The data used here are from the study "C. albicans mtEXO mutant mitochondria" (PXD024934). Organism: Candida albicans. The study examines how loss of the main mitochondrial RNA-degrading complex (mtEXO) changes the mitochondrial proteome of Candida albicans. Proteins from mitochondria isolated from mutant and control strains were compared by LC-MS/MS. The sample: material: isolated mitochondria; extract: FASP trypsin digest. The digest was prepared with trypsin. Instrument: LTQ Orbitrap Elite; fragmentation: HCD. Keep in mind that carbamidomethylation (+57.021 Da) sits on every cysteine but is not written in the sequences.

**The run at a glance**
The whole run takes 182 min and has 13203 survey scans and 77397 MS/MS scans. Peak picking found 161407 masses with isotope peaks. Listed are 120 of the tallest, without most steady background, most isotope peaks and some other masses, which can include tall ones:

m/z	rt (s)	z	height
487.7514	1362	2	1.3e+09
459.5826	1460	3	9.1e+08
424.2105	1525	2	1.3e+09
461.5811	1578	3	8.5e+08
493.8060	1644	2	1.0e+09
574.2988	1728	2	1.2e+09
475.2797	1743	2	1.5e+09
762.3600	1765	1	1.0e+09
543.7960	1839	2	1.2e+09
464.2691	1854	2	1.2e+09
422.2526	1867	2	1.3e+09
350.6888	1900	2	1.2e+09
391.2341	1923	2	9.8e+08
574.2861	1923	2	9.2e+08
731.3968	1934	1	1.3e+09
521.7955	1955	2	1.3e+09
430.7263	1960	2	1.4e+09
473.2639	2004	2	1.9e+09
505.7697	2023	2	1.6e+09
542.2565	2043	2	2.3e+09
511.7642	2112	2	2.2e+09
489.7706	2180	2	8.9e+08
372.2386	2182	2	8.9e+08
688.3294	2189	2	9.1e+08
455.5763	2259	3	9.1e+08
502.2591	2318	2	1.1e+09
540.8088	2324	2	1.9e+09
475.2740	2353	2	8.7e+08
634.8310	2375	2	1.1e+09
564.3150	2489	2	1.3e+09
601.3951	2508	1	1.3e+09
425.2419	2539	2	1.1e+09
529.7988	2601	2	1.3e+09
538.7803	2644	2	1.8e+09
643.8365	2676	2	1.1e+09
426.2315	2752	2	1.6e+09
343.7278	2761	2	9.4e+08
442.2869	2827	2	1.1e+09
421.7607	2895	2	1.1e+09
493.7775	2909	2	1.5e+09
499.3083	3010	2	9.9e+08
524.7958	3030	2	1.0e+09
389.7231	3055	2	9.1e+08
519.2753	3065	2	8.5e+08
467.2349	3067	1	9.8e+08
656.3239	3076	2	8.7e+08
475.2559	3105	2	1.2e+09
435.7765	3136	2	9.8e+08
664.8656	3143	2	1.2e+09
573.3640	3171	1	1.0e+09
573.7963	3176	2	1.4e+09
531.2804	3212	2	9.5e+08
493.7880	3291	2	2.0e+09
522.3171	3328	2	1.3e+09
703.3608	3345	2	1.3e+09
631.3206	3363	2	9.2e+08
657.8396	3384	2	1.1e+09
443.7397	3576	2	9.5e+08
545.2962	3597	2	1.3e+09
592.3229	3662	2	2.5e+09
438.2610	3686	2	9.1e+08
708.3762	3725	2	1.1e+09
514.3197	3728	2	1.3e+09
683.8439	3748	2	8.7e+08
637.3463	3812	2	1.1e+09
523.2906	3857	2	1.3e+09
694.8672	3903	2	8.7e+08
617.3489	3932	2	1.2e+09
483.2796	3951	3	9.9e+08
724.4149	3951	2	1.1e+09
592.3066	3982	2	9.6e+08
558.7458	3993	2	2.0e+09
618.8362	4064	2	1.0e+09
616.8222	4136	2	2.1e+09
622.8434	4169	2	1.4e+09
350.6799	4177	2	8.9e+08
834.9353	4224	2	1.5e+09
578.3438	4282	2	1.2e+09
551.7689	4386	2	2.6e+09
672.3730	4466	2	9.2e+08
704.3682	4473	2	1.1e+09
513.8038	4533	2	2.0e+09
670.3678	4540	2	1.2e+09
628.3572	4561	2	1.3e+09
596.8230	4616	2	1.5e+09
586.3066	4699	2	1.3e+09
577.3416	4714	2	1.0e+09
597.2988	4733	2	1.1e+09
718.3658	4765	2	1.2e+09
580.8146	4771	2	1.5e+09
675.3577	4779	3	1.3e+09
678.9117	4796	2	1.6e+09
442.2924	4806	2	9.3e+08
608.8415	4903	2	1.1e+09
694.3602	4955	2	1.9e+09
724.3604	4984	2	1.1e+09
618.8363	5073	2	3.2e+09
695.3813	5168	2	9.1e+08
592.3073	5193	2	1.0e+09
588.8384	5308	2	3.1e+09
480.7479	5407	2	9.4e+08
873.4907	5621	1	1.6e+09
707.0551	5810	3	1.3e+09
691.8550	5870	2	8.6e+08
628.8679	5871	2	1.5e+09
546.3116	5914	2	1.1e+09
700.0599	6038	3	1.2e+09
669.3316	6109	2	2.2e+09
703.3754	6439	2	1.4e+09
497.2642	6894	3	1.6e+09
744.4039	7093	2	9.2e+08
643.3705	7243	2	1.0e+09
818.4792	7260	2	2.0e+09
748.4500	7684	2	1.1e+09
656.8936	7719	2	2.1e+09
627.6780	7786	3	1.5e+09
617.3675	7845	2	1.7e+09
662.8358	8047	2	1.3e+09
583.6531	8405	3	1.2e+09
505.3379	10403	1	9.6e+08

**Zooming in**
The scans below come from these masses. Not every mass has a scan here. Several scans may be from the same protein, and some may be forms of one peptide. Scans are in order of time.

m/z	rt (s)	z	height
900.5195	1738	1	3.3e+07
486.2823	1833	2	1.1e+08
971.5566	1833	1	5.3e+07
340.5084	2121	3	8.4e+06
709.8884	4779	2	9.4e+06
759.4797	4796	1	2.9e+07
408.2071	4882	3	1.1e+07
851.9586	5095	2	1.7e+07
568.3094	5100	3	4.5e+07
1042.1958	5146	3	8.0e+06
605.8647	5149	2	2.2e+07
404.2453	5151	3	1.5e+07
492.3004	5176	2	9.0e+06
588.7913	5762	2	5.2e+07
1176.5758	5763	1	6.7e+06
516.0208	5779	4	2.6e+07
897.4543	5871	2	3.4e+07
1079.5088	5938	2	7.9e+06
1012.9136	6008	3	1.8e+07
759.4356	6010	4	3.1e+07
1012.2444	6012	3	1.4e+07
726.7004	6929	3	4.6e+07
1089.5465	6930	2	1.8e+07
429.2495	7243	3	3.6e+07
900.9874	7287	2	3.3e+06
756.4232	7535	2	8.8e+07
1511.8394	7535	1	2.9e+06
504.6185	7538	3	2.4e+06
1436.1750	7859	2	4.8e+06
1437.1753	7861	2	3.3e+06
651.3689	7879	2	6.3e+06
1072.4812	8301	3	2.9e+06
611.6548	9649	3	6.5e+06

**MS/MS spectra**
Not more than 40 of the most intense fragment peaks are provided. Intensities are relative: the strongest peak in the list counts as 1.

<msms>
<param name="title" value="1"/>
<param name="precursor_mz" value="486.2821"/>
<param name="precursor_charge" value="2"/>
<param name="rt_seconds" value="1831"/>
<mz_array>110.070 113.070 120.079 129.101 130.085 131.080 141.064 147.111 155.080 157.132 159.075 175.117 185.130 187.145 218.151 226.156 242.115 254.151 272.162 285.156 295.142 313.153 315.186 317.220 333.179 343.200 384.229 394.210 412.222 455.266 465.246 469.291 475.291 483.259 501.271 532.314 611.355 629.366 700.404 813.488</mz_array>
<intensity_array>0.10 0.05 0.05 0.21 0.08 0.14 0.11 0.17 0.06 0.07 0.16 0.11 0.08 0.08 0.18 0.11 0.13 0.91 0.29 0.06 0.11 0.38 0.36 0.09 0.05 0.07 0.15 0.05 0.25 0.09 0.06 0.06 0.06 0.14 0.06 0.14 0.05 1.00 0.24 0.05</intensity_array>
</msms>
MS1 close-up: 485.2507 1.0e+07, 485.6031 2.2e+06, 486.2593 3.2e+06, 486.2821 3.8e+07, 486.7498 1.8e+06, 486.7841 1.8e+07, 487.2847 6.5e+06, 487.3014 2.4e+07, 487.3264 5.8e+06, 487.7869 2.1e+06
Best candidate: GTLAPGSAVAK (firm)
From: dihydroxy-acid dehydratase (ILV3, Q5AJY2)
Ions assigned:
147.111 → y1 +K
218.151 → y2 +A
317.220 → y3 +V
475.291 → y5 +SA
532.314 → y6 +G
629.366 → y7 +P
315.186 → y7^2+
700.404 → y8 +A
813.488 → y9 +L
159.075 → b2 +GT
272.162 → b3 +L
343.200 → b4 +A
130.085 → y1-17
611.355 → y7-18
141.064 → b2-18
254.151 → b3-18
131.080 → a2
185.130 → int(LA)
242.115 → int(PGS)
313.153 → int(APGS)
412.222 → int(PGSAV)
483.259 → int(PGSAVA)

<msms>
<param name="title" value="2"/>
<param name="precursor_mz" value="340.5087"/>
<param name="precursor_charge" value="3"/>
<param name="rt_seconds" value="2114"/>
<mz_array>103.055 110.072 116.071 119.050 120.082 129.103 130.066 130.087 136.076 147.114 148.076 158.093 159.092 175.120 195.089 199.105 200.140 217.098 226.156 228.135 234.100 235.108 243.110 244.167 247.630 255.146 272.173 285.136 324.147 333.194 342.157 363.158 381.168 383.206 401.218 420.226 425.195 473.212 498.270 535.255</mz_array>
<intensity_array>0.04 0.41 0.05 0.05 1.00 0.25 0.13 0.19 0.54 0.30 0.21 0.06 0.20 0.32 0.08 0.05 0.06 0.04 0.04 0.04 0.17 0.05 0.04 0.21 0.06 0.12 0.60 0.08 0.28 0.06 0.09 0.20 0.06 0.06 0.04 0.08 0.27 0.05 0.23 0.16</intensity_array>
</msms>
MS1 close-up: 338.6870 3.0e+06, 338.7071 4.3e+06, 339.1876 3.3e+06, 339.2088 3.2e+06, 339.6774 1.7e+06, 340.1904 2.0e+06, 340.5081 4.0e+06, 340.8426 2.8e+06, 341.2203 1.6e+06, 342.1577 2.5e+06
Best candidate: HWTPPEPR (firm)
From: dihydroxy-acid dehydratase (ILV3, Q5AJY2)
Ions assigned:
175.120 → y1 +R
272.173 → y2 +P
401.218 → y3 +E
498.270 → y4 +P
324.147 → b2 +HW
425.195 → b3 +T
158.093 → y1-17
255.146 → y2-17
383.206 → y3-18
110.072 → imm H
159.092 → imm W

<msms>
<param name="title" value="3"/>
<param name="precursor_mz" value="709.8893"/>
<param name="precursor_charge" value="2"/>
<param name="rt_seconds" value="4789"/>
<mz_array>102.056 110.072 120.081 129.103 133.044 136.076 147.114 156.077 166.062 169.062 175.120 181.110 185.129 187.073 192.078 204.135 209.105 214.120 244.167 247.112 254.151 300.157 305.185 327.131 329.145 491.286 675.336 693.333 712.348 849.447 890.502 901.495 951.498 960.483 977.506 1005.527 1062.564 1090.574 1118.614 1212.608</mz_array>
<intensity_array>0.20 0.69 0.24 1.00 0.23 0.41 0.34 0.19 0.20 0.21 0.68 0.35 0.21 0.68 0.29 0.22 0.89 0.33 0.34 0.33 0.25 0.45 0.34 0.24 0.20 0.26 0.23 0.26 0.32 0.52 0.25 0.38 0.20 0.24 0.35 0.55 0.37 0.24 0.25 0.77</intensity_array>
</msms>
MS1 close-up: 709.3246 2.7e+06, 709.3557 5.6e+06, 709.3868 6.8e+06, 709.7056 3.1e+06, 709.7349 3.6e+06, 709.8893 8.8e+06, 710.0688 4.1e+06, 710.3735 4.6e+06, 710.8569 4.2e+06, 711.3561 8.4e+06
Best candidate: EGIIDGTQLSVTGK via the M+1 peak (firm)
From: dihydroxy-acid dehydratase (ILV3, Q5AJY2)
Ions assigned:
147.114 → y1 +K
204.135 → y2 +G
305.185 → y3 +T
491.286 → y5 +SV
890.502 → y9
1005.527 → y10 +D
1118.614 → y11 +I
187.073 → b2 +EG
300.157 → b3 +I
129.103 → y1-18
169.062 → b2-18
102.056 → a1

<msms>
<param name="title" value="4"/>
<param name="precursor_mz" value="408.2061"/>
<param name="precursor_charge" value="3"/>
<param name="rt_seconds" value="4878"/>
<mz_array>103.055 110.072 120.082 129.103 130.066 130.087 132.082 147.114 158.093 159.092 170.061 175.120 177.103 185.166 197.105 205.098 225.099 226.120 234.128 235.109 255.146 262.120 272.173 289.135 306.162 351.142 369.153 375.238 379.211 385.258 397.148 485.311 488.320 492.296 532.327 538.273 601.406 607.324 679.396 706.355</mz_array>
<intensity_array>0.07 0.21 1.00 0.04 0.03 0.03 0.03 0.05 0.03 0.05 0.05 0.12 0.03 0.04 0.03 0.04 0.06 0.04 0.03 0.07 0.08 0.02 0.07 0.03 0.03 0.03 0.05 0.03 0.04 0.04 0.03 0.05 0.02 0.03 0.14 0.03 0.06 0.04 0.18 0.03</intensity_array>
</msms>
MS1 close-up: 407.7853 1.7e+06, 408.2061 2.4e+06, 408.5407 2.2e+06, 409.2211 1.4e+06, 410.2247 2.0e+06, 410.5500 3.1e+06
Best candidate: FGDSHFFLPR (firm)
From: Vac7p (VAC7, Q59PA6)
Ions assigned:
175.120 → y1 +R
272.173 → y2 +P
385.258 → y3 +L
532.327 → y4 +F
679.396 → y5 +F
538.273 → y9^2+
205.098 → b2 +FG
158.093 → y1-17
255.146 → y2-17
177.103 → a2
197.105 → int(SH-28)
225.099 → int(SH)
397.148 → int(GDSH)
110.072 → imm H
120.082 → imm F

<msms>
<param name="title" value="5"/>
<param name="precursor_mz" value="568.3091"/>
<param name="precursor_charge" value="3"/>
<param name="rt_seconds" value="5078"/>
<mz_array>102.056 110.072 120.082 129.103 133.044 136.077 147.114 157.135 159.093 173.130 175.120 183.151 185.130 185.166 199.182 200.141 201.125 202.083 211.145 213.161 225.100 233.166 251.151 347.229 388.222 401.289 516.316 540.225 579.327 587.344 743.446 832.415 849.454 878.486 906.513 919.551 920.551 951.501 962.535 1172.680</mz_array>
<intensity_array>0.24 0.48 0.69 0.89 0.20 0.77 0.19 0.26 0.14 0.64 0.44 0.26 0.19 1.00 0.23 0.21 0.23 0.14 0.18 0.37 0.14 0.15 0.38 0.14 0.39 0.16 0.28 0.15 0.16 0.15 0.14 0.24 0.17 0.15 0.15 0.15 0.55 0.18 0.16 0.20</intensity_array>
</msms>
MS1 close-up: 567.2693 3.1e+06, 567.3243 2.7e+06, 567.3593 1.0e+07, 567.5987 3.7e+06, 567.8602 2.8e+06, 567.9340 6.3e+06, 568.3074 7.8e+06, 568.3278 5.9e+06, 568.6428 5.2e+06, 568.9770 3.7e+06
Best candidate: ISDNTPLLADFKPSGK (good)
From: dihydroxy-acid dehydratase (ILV3, Q5AJY2)
Ions assigned:
147.114 → y1 +K
388.222 → y4 +PSG
516.316 → y5 +K
849.454 → y8 +ADF
962.535 → y9 +L
1172.680 → y11 +PL
201.125 → b2 +IS
129.103 → y1-18
173.130 → a2
120.082 → imm F

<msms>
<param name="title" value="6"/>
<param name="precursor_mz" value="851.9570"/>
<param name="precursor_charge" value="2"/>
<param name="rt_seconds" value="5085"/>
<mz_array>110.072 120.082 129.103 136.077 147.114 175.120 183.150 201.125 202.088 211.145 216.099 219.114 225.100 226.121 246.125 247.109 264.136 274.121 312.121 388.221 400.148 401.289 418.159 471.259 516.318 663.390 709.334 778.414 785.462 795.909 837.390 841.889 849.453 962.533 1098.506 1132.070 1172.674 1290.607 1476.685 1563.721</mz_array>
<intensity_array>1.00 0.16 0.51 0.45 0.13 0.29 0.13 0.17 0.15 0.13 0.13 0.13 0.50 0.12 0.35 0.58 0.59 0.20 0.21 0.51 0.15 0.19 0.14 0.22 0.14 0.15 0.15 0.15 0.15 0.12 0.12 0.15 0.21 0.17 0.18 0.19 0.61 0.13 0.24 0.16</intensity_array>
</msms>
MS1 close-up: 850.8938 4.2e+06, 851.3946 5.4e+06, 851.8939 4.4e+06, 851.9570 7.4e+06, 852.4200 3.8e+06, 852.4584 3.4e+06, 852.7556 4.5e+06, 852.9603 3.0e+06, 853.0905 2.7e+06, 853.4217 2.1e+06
Same neutral mass as scan 5, in a different charge state and at about the same time. Shared peaks include scan 5's b2, y1, y4, y5, y8, y9 and y11.
Best candidate: ISDNTPLLADFKPSGK (firm)
From: dihydroxy-acid dehydratase (ILV3, Q5AJY2)
Ions assigned:
147.114 → y1 +K
388.221 → y4 +PSG
516.318 → y5 +K
663.390 → y6 +F
778.414 → y7 +D
849.453 → y8 +A
962.533 → y9 +L
1172.674 → y11 +PL
201.125 → b2 +IS
129.103 → y1-18
418.159 → int(SDNT)
120.082 → imm F

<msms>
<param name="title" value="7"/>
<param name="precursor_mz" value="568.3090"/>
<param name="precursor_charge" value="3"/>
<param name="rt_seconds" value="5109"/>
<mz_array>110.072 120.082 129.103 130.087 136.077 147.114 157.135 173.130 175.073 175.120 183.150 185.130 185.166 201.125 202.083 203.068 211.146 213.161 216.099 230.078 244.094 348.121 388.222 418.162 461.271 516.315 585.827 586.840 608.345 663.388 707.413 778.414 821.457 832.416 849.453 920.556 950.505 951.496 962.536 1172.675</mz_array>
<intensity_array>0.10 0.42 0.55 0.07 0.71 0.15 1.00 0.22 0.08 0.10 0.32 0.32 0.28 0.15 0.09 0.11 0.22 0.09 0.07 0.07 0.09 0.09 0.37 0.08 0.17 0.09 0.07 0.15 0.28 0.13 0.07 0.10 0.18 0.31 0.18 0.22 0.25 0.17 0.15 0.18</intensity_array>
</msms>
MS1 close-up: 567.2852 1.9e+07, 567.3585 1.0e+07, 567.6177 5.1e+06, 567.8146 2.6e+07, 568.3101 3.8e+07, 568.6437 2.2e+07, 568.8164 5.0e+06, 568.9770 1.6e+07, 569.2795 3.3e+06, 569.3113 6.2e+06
The same precursor as scan 5. Recurring here: that scan's b2, y1, y4, y5, y8, y9 and y11.
Best candidate: ISDNTPLLADFKPSGK (firm)
From: dihydroxy-acid dehydratase (ILV3, Q5AJY2)
Ions assigned:
147.114 → y1 +K
388.222 → y4 +PSG
516.315 → y5 +K
663.388 → y6 +F
778.414 → y7 +D
849.453 → y8 +A
962.536 → y9 +L
1172.675 → y11 +PL
586.840 → y11^2+
201.125 → b2 +IS
129.103 → y1-18
130.087 → y1-17
173.130 → a2
418.162 → int(SDNT)
120.082 → imm F

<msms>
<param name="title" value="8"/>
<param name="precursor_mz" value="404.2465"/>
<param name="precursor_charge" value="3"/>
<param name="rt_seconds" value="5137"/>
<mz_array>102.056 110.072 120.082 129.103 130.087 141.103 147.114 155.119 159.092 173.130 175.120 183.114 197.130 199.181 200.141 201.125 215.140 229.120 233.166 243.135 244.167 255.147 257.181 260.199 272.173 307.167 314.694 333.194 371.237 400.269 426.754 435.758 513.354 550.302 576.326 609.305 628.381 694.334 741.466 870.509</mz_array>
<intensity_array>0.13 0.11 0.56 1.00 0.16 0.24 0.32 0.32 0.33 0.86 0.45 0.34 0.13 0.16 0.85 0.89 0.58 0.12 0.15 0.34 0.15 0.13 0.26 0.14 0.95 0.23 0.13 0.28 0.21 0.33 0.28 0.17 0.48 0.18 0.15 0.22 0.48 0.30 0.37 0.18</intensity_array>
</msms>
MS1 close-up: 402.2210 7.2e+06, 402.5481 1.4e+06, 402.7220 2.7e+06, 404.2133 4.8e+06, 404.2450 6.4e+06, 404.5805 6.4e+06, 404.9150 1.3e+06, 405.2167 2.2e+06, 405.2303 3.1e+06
Best candidate: NLLELDLKPR (firm)
From: dihydroxy-acid dehydratase (ILV3, Q5AJY2)
Ions assigned:
175.120 → y1 +R
272.173 → y2 +P
400.269 → y3 +K
513.354 → y4 +L
257.181 → y4^2+
628.381 → y5 +D
314.694 → y5^2+
741.466 → y6 +L
371.237 → y6^2+
870.509 → y7 +E
435.758 → y7^2+
255.147 → y2-17
426.754 → y7-18^2+
200.141 → a2
102.056 → imm E

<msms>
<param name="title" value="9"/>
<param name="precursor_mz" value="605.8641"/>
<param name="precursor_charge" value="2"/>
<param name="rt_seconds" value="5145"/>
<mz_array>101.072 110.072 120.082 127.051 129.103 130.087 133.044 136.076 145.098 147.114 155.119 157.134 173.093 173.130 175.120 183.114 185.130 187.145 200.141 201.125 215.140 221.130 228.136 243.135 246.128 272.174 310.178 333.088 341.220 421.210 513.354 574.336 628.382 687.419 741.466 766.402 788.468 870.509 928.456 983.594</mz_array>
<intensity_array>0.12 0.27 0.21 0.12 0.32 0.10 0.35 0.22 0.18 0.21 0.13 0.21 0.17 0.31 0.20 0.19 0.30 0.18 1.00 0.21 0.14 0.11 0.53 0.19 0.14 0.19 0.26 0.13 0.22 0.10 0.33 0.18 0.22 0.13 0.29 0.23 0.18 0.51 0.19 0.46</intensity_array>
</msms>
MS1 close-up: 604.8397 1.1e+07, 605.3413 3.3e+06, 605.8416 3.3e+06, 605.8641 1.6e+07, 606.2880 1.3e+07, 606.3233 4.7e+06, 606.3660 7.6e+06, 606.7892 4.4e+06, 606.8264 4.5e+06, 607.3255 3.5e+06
The same neutral mass as scan 8, in a different charge state and at about the same time. Recurring here: that scan's y1, y2, y4, y5, y6 and y7.
Best candidate: NLLELDLKPR (firm)
From: dihydroxy-acid dehydratase (ILV3, Q5AJY2)
Ions assigned:
175.120 → y1 +R
272.174 → y2 +P
513.354 → y4 +LK
628.382 → y5 +D
741.466 → y6 +L
870.509 → y7 +E
983.594 → y8 +L
228.136 → b2 +NL
341.220 → b3 +L
200.141 → a2
215.140 → int(LE-28)
243.135 → int(LE)
Likely interfering peptide: TATFTISALQR, 2+, precursor 604.84. Ions: b2 173.093, b4 421.210, y5 574.336, y6 687.419, y7 788.468

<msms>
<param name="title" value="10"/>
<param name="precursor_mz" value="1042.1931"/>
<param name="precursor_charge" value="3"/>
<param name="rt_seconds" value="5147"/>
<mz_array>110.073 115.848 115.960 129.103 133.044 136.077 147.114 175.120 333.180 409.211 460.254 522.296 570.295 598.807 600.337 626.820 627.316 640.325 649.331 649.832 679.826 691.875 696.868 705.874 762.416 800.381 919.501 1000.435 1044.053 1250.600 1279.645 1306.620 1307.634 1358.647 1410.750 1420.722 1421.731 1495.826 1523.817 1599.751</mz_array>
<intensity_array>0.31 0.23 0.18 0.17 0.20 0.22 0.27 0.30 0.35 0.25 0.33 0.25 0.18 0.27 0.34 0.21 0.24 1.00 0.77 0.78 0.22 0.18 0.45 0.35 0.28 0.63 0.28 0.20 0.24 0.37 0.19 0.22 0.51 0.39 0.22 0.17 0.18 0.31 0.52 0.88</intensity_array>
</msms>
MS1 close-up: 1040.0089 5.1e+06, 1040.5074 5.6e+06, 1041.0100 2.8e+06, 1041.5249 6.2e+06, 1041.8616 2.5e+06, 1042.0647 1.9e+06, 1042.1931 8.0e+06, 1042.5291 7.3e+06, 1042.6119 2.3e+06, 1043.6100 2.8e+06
Best candidate: HNRPAIMVYGGTILPGSPTCGTQNPAVADK via the M+2 peak (good)
From: dihydroxy-acid dehydratase (ILV3, Q5AJY2)
Ions assigned:
147.114 → y1 +K
333.180 → y3 +AD
600.337 → y6 +PAV
1358.647 → y13
679.826 → y13^2+
1599.751 → y16 +PGS
800.381 → y16^2+
919.501 → b8
460.254 → b8^2+
570.295 → b10^2+ +YG
598.807 → b11^2+ +G
649.331 → b12^2+ +T
1410.750 → b13 +I
705.874 → b13^2+
1523.817 → b14 +L
762.416 → b14^2+
129.103 → y1-18
1279.645 → b12-18
640.325 → b12-18^2+
696.868 → b13-18^2+
1495.826 → a14
110.073 → imm H
133.044 → imm C(cam)
136.077 → imm Y
649.832 → b12^2+ isotope

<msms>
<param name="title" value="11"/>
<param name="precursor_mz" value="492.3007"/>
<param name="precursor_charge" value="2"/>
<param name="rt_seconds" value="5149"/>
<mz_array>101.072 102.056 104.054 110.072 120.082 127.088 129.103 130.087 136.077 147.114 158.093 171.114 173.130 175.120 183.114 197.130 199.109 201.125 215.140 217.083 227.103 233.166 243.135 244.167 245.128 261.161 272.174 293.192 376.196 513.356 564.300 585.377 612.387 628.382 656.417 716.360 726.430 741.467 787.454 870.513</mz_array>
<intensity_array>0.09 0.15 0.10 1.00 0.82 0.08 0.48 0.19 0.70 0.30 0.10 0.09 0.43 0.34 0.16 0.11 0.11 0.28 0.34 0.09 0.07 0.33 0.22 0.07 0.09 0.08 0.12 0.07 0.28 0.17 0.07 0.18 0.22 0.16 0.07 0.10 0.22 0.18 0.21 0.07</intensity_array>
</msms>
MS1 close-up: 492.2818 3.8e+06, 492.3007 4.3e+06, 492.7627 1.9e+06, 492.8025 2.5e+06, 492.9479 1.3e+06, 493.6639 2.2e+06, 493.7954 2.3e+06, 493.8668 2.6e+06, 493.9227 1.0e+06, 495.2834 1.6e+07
Against scan 9, this peptide measures about 227.13 Da lighter. Shared peaks include scan 9's y1, y2, y4, y5, y6 and y7.
Best candidate: LELDLKPR (firm)
From: dihydroxy-acid dehydratase (ILV3, Q5AJY2)
Ions assigned:
175.120 → y1 +R
272.174 → y2 +P
513.356 → y4 +LK
628.382 → y5 +D
741.467 → y6 +L
870.513 → y7 +E
243.135 → b2 +LE
158.093 → y1-17
215.140 → a2
102.056 → imm E

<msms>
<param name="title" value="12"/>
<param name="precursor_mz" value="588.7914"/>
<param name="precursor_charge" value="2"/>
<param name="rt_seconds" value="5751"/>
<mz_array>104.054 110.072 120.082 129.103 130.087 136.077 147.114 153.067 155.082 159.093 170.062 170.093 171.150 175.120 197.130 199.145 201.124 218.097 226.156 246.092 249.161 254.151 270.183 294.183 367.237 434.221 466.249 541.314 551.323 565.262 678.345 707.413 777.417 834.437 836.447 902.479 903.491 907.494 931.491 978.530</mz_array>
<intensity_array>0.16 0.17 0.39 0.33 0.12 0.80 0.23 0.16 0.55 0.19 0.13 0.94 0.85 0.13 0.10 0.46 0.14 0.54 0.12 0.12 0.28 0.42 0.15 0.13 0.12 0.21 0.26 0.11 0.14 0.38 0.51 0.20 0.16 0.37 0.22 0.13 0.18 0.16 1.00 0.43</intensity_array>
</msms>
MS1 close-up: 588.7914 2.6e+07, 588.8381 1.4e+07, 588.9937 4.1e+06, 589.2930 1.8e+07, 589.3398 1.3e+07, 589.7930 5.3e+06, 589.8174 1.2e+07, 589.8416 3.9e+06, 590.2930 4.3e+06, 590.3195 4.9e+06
Best candidate: NMPGVLMAMGR (firm)
From: dihydroxy-acid dehydratase (ILV3, Q5AJY2)
Ions assigned:
175.120 → y1 +R
434.221 → y4 +AMG
565.262 → y5 +M
678.345 → y6 +L
777.417 → y7 +V
834.437 → y8 +G
931.491 → y9 +P
466.249 → y9^2+
246.092 → b2 +NM
218.097 → a2
254.151 → int(PGV)
367.237 → int(PGVL)
104.054 → imm M
Likely interfering peptide: VVAAEGVGSLFK, 2+, precursor 588.84. Ions: y1 147.114, b2 199.145, b3 270.183, y2 294.183, y5 551.323, y7 707.413, y9 907.494, y10 978.530

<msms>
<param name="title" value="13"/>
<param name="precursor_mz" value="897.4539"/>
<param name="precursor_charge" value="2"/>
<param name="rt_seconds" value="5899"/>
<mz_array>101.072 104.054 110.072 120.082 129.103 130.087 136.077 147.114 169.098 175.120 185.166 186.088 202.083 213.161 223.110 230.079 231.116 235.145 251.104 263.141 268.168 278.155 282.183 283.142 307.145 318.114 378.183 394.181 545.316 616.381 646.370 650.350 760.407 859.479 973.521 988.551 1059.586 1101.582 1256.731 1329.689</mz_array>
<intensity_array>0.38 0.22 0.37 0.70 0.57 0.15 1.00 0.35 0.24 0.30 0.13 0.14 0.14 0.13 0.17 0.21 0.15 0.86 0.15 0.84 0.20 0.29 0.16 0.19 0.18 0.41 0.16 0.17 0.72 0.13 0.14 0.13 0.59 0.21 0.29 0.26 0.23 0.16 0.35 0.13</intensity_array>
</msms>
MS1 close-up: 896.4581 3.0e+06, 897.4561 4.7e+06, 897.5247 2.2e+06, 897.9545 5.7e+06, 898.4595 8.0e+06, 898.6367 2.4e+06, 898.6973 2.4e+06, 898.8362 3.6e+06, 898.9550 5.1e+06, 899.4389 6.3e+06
Best candidate: YVMADLQNVGGTPAVMK (firm)
From: dihydroxy-acid dehydratase (ILV3, Q5AJY2)
Ions assigned:
147.114 → y1 +K
278.155 → y2 +M
545.316 → y5 +PAV
646.370 → y6 +T
760.407 → y8 +GG
859.479 → y9 +V
973.521 → y10 +N
1101.582 → y11 +Q
1329.689 → y13 +DL
263.141 → b2 +YV
394.181 → b3 +M
129.103 → y1-18
130.087 → y1-17
235.145 → a2
169.098 → int(PA)
231.116 → int(VM)
268.168 → int(PAV)
318.114 → int(MAD)
101.072 → imm Q
104.054 → imm M
136.077 → imm Y

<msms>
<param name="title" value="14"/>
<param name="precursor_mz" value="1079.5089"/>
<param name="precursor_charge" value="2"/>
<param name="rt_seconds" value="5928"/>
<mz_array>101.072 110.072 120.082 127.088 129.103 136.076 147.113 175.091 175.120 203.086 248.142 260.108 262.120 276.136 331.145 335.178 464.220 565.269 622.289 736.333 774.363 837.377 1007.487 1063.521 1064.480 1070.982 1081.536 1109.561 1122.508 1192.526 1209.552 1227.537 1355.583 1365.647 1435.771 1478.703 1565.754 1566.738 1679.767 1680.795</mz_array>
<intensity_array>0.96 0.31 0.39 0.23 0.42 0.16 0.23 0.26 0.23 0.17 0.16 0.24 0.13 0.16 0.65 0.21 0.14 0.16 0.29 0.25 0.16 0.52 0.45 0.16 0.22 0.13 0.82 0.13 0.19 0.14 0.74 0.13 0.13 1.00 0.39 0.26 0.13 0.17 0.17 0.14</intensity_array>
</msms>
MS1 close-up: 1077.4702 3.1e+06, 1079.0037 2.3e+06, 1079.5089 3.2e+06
Best candidate: AMQFNSIGVSDGITNGTEGMK via the M+1 peak (firm)
From: dihydroxy-acid dehydratase (ILV3, Q5AJY2)
Ions assigned:
147.113 → y1 +K
335.178 → y3 +GM
464.220 → y4 +E
565.269 → y5 +T
622.289 → y6 +G
736.333 → y7 +N
837.377 → y8 +T
1007.487 → y10 +GI
1122.508 → y11 +D
1209.552 → y12 +S
1365.647 → y14 +GV
1478.703 → y15 +I
1565.754 → y16 +S
203.086 → b2 +AM
331.145 → b3 +Q
129.103 → y1-18
1192.526 → y12-17
774.363 → b7-18
175.091 → a2
248.142 → int(QF-28)
260.108 → int(MQ)
262.120 → int(FN)
276.136 → int(QF)
101.072 → imm Q
120.082 → imm F

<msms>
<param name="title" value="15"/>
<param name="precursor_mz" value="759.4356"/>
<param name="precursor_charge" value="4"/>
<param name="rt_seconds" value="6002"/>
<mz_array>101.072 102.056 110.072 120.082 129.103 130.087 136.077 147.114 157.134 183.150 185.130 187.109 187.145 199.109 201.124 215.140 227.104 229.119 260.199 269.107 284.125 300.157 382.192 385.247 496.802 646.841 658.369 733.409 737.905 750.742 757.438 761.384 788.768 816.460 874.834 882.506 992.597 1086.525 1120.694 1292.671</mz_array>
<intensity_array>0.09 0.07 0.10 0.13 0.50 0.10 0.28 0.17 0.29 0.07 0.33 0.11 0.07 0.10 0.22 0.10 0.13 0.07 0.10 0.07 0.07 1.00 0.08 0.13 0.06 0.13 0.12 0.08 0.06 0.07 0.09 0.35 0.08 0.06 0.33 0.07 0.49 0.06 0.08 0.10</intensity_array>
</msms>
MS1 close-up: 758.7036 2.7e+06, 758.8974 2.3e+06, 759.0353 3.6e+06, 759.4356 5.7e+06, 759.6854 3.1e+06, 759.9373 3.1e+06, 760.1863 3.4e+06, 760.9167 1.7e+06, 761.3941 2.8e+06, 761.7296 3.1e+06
Best candidate: LADLPEGQDIVRPVSNPLKPSGHLQILK (good)
From: dihydroxy-acid dehydratase (ILV3, Q5AJY2)
Ions assigned:
147.114 → y1 +K
260.199 → y2 +L
187.145 → y3^2+ +I
992.597 → y9
496.802 → y9^2+
1120.694 → y10 +K
874.834 → y24^3+
185.130 → b2 +LA
300.157 → b3 +D
129.103 → y1-18
130.087 → y1-17
157.134 → a2
187.109 → int(VS)
199.109 → int(PE-28)
201.124 → int(DL-28)
227.104 → int(PE)
229.119 → int(DL)
284.125 → int(PEG)
101.072 → imm Q
102.056 → imm E
110.072 → imm H

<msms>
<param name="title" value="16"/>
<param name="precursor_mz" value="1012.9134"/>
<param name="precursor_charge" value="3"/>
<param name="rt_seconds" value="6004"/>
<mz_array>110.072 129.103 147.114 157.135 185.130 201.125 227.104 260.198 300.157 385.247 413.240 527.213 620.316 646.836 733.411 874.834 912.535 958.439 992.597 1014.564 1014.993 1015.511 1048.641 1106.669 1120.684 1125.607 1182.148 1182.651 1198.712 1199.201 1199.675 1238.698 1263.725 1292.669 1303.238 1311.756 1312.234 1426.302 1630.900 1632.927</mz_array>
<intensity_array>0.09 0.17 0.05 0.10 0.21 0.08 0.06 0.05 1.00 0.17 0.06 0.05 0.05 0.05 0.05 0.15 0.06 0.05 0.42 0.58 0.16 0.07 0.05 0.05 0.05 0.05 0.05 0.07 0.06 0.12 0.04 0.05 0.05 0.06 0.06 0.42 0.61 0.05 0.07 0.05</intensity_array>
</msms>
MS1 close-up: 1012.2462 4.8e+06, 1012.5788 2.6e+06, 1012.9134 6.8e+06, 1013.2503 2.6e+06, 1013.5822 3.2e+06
Best candidate: LADLPEGQDIVRPVSNPLKPSGHLQILK via the M+2 peak (fair); or LADLPEGQ[+0.9840]DIVRPVSNPLKPSGHLQILK via the M+1 peak (speculative)
From: dihydroxy-acid dehydratase (ILV3, Q5AJY2)
Ions assigned for the leading candidate:
147.114 → y1 +K
260.198 → y2 +L
992.597 → y9
1120.684 → y10 +K
1048.641 → y19^2+
1198.712 → y22^2+ +GQD
1311.756 → y24^2+ +PE
912.535 → y25^3+ +L
185.130 → b2 +LA
300.157 → b3 +D
413.240 → b4 +L
129.103 → y1-18
1303.238 → y24-17^2+
157.135 → a2
385.247 → a4
227.104 → int(PE)
527.213 → int(PEGQD)
620.316 → int(PSGHLQ)
110.072 → imm H

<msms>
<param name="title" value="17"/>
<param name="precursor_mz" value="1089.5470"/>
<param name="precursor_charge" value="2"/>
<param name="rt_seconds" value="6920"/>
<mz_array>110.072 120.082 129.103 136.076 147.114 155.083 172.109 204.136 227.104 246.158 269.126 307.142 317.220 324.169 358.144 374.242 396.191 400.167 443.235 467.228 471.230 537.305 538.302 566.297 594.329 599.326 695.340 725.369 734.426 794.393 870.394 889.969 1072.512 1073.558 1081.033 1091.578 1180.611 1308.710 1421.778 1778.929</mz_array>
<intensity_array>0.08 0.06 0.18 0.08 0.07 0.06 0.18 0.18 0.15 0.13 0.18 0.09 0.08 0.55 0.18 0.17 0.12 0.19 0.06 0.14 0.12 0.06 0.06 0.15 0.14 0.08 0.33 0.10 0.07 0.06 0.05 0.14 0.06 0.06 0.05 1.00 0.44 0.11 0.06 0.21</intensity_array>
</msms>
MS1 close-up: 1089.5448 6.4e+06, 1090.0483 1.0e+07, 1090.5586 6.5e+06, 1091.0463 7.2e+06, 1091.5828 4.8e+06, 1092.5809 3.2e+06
Best candidate: GGPGMPEMLKPSSALMGYGLGK (firm)
From: dihydroxy-acid dehydratase (ILV3, Q5AJY2)
Ions assigned:
147.114 → y1 +K
204.136 → y2 +G
317.220 → y3 +L
374.242 → y4 +G
537.305 → y5 +Y
594.329 → y6 +G
725.369 → y7 +M
1180.611 → y12
1308.710 → y13 +K
1421.778 → y14 +L
1778.929 → y17 +PEM
889.969 → y17^2+
269.126 → b4
400.167 → b5 +M
870.394 → b9
129.103 → y1-18
1081.033 → precursor-17^2+
358.144 → int(MPE)
471.230 → int(PEML)
599.326 → int(PEMLK)
136.076 → imm Y

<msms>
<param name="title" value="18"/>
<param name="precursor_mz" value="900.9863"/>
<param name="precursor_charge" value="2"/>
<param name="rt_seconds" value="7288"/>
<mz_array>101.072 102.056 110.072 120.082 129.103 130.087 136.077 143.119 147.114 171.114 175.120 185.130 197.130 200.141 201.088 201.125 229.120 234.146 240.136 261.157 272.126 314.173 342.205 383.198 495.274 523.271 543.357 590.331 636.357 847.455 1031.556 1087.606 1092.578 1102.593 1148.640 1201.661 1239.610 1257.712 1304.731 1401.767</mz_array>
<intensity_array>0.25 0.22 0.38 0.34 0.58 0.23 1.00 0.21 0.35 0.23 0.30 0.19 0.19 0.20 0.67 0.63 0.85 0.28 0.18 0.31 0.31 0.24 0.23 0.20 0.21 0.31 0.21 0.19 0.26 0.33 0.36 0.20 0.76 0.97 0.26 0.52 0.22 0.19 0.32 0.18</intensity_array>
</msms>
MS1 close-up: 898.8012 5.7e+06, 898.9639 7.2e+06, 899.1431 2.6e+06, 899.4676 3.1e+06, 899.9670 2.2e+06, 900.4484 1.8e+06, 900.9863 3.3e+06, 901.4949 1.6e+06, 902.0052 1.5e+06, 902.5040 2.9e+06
Best candidate: DLTDVGITSIENPIVSK (good)
From: Vac7p (VAC7, Q59PA6)
Ions assigned:
147.114 → y1 +K
234.146 → y2 +S
543.357 → y5 +PIV
1087.606 → y10
1257.712 → y12 +GI
229.120 → b2 +DL
129.103 → y1-18
130.087 → y1-17
201.125 → a2
272.126 → int(DVG)
102.056 → imm E

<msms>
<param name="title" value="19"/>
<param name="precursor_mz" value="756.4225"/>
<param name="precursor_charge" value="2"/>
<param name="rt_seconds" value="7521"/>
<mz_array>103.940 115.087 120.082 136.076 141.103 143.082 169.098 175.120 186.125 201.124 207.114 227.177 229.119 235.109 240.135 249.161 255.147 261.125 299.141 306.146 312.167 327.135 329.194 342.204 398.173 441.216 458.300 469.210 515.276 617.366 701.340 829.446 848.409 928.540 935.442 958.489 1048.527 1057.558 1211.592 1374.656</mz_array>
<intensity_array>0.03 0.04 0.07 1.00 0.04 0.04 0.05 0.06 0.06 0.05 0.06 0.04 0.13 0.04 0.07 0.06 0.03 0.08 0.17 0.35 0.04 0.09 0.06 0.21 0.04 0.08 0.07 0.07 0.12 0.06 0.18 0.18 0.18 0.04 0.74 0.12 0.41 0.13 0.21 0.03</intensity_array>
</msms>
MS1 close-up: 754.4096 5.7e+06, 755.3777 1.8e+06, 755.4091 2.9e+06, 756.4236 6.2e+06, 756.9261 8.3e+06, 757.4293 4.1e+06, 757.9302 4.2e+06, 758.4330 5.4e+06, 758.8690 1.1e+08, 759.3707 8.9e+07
Best candidate: IDLLVEPDVLTER (firm)
From: dihydroxy-acid dehydratase (ILV3, Q5AJY2)
Ions assigned:
175.120 → y1 +R
617.366 → y5
829.446 → y7 +PD
958.489 → y8 +E
1057.558 → y9 +V
229.119 → b2 +ID
342.204 → b3 +L
201.124 → a2

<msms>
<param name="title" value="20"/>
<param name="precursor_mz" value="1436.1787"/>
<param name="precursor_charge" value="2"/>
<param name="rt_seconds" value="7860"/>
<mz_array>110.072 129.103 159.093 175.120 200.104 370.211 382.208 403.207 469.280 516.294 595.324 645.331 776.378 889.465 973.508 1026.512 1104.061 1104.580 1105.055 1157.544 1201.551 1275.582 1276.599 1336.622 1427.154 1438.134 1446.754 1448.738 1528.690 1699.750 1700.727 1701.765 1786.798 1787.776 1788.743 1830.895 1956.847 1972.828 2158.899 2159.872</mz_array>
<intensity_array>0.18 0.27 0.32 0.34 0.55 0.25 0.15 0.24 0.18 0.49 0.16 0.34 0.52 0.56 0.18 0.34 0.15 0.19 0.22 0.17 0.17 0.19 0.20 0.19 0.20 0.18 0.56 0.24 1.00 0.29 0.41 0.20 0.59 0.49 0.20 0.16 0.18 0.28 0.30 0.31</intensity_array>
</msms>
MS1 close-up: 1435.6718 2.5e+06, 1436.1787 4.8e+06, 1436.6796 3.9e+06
Best candidate: AQIGVGSVWWSGNPCNMHLMELNNR via the M+1 peak (firm)
From: dihydroxy-acid dehydratase (ILV3, Q5AJY2)
Ions assigned:
175.120 → y1 +R
403.207 → y3 +NN
516.294 → y4 +L
645.331 → y5 +E
776.378 → y6 +M
889.465 → y7 +L
1026.512 → y8 +H
1157.544 → y9 +M
1528.690 → y12 +PCN
1699.750 → y14 +GN
1786.798 → y15 +S
1972.828 → y16 +W
2158.899 → y17 +W
1201.551 → y20^2+ +GSV
200.104 → b2 +AQ
370.211 → b4 +IG
469.280 → b5 +V
595.324 → b7-18
1427.154 → precursor-17^2+
110.072 → imm H
159.093 → imm W

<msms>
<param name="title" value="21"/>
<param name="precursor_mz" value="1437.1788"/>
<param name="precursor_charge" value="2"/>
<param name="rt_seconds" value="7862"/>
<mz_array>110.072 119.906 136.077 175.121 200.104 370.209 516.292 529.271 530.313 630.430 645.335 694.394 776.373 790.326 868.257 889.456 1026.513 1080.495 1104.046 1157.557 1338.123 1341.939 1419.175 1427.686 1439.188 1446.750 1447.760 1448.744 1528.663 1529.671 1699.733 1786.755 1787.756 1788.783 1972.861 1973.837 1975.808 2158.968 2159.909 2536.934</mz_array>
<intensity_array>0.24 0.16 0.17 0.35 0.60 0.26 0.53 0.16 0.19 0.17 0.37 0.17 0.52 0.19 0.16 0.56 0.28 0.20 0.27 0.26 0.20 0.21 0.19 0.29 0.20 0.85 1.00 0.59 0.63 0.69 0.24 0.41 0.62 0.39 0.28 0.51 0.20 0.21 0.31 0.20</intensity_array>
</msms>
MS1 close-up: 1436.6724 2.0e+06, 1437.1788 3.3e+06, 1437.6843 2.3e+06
Best candidate: AQIGVGSVWWSGNPCNMHLMELNNR via the M+3 peak (good); or AQIGVGSVWWSGNPCN[+0.9840]MHLMELNNR via the M+2 peak (speculative)
From: dihydroxy-acid dehydratase (ILV3, Q5AJY2)
Ions assigned for the leading candidate:
175.121 → y1 +R
516.292 → y4 +LNN
645.335 → y5 +E
776.373 → y6 +M
889.456 → y7 +L
1026.513 → y8 +H
1157.557 → y9 +M
1528.663 → y12 +PCN
1699.733 → y14 +GN
1786.755 → y15 +S
1972.861 → y16 +W
2158.968 → y17 +W
200.104 → b2 +AQ
370.209 → b4 +IG
694.394 → b8-18
110.072 → imm H
1529.671 → y12 isotope
1787.756 → y15 isotope

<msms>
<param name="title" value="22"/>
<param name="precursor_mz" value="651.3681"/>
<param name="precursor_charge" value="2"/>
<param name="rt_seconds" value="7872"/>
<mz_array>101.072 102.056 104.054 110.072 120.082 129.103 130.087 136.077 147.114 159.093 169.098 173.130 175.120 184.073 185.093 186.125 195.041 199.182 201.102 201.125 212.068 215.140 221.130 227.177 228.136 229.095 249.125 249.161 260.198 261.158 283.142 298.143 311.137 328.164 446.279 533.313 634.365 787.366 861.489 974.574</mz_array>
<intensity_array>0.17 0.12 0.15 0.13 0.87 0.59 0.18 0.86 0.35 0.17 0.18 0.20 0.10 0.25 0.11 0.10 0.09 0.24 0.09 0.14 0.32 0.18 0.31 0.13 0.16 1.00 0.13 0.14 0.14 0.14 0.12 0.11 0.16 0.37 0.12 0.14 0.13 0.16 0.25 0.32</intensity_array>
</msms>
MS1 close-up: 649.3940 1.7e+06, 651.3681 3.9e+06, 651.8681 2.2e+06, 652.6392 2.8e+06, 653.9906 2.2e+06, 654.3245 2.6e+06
Best candidate: NNVLNLTSWIK (firm)
From: Delta 8-(E)-sphingolipid desaturase (SLD1, Q5AEK8)
Ions assigned:
147.114 → y1 +K
260.198 → y2 +I
446.279 → y3 +W
533.313 → y4 +S
634.365 → y5 +T
861.489 → y7 +NL
974.574 → y8 +L
229.095 → b2 +NN
328.164 → b3 +V
129.103 → y1-18
130.087 → y1-17
212.068 → b2-17
311.137 → b3-17
201.102 → a2
159.093 → imm W

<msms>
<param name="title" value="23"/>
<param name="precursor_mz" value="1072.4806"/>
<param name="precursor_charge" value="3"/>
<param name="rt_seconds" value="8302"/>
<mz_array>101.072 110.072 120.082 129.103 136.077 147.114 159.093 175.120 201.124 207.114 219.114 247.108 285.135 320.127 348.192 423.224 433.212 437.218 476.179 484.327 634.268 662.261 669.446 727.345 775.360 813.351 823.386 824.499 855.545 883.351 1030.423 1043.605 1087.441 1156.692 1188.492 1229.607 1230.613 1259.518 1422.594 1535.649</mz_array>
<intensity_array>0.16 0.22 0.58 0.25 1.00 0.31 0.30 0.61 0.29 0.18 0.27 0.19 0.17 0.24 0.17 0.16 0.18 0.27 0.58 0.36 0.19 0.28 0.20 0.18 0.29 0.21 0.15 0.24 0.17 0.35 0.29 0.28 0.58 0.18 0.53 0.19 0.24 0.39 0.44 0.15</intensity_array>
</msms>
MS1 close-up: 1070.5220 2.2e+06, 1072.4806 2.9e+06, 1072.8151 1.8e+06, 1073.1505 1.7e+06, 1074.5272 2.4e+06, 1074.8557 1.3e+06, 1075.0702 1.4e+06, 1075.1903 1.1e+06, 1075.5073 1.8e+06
Best candidate: YSSIVTGDPSQGASQAMLYATGFSDEDFDR (good)
From: dihydroxy-acid dehydratase (ILV3, Q5AJY2)
Ions assigned:
175.120 → y1 +R
437.218 → y3 +FD
219.114 → y3^2+
883.351 → y7
1030.423 → y8 +F
1087.441 → y9 +G
1188.492 → y10 +T
1259.518 → y11 +A
1422.594 → y12 +Y
823.386 → b8
320.127 → b3-18
433.212 → b4-18
201.124 → int(SI)
348.192 → int(LYA)
101.072 → imm Q
120.082 → imm F
136.077 → imm Y

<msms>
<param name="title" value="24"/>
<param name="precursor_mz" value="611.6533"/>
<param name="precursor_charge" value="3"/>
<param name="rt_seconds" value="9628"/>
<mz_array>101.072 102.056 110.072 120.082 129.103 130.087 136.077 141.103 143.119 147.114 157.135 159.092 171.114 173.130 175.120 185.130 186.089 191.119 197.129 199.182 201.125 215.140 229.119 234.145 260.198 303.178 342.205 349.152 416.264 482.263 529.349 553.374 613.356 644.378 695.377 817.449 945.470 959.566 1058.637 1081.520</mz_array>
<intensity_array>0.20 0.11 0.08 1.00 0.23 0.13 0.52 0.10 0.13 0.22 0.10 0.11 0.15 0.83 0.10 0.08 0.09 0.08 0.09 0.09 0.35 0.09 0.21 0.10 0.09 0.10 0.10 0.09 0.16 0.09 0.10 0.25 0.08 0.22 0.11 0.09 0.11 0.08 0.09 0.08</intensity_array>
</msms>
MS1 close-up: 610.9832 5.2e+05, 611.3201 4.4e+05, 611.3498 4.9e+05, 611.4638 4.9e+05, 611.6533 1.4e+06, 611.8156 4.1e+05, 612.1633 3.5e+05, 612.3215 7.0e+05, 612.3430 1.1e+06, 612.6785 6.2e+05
Best candidate: IDIISAFQSYGQYLSK (good)
From: dihydroxy-acid dehydratase (ILV3, Q5AJY2)
Ions assigned:
147.114 → y1 +K
234.145 → y2 +S
695.377 → y6
945.470 → y8 +SY
229.119 → b2 +ID
342.205 → b3 +I
613.356 → b6 +ISA
129.103 → y1-18
130.087 → y1-17
201.125 → a2
186.089 → int(GQ)
349.152 → int(YGQ)
101.072 → imm Q
120.082 → imm F
136.077 → imm Y

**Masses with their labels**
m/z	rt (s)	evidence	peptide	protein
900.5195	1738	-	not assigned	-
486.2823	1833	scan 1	GTLAPGSAVAK	ILV3
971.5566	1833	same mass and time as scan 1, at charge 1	GTLAPGSAVAK	ILV3
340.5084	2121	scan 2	HWTPPEPR	ILV3
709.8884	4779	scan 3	EGIIDGTQLSVTGK via the M+1 peak	ILV3
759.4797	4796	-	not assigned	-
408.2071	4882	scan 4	FGDSHFFLPR	VAC7
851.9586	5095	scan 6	ISDNTPLLADFKPSGK	ILV3
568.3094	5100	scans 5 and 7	ISDNTPLLADFKPSGK	ILV3
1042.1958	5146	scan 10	HNRPAIMVYGGTILPGSPTCGTQNPAVADK via the M+2 peak	ILV3
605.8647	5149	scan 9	NLLELDLKPR	ILV3
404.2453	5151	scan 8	NLLELDLKPR	ILV3
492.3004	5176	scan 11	LELDLKPR	ILV3
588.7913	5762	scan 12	NMPGVLMAMGR	ILV3
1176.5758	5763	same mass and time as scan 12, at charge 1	NMPGVLMAMGR	ILV3
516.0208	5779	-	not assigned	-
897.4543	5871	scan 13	YVMADLQNVGGTPAVMK	ILV3
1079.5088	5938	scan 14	AMQFNSIGVSDGITNGTEGMK via the M+1 peak	ILV3
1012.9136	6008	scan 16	LADLPEGQDIVRPVSNPLKPSGHLQILK via the M+2 peak (uncertain)	ILV3
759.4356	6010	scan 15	LADLPEGQDIVRPVSNPLKPSGHLQILK	ILV3
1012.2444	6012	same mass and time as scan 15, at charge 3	LADLPEGQDIVRPVSNPLKPSGHLQILK	ILV3
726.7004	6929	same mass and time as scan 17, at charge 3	GGPGMPEMLKPSSALMGYGLGK	ILV3
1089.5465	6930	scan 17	GGPGMPEMLKPSSALMGYGLGK	ILV3
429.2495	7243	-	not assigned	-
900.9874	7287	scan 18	DLTDVGITSIENPIVSK	VAC7
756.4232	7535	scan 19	IDLLVEPDVLTER	ILV3
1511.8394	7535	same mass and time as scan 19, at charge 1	IDLLVEPDVLTER	ILV3
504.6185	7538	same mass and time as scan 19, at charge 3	IDLLVEPDVLTER	ILV3
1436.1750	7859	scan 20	AQIGVGSVWWSGNPCNMHLMELNNR via the M+1 peak	ILV3
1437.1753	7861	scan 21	AQIGVGSVWWSGNPCNMHLMELNNR via the M+3 peak	ILV3
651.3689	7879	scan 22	NNVLNLTSWIK	SLD1
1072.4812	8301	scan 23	YSSIVTGDPSQGASQAMLYATGFSDEDFDR	ILV3
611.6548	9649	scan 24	IDIISAFQSYGQYLSK	ILV3

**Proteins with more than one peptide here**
- Scans 1, 2, 3, 5, 6, 7, 8, 9, 10, 11, 12, 13, 14, 15, 16, 17, 19, 20, 21, 23 and 24: 16 peptides of dihydroxy-acid dehydratase (ILV3, Q5AJY2). These scans cover residues 28-82, 94-114, 148-204, 271-280, 327-359, 364-377, 386-424, 472-493, 543-555 and 558-565 of its 589 residues.
- Scans 4 and 18: 2 peptides of Vac7p (VAC7, Q59PA6). These scans cover residues 526-535 and 576-592 of its 779 residues.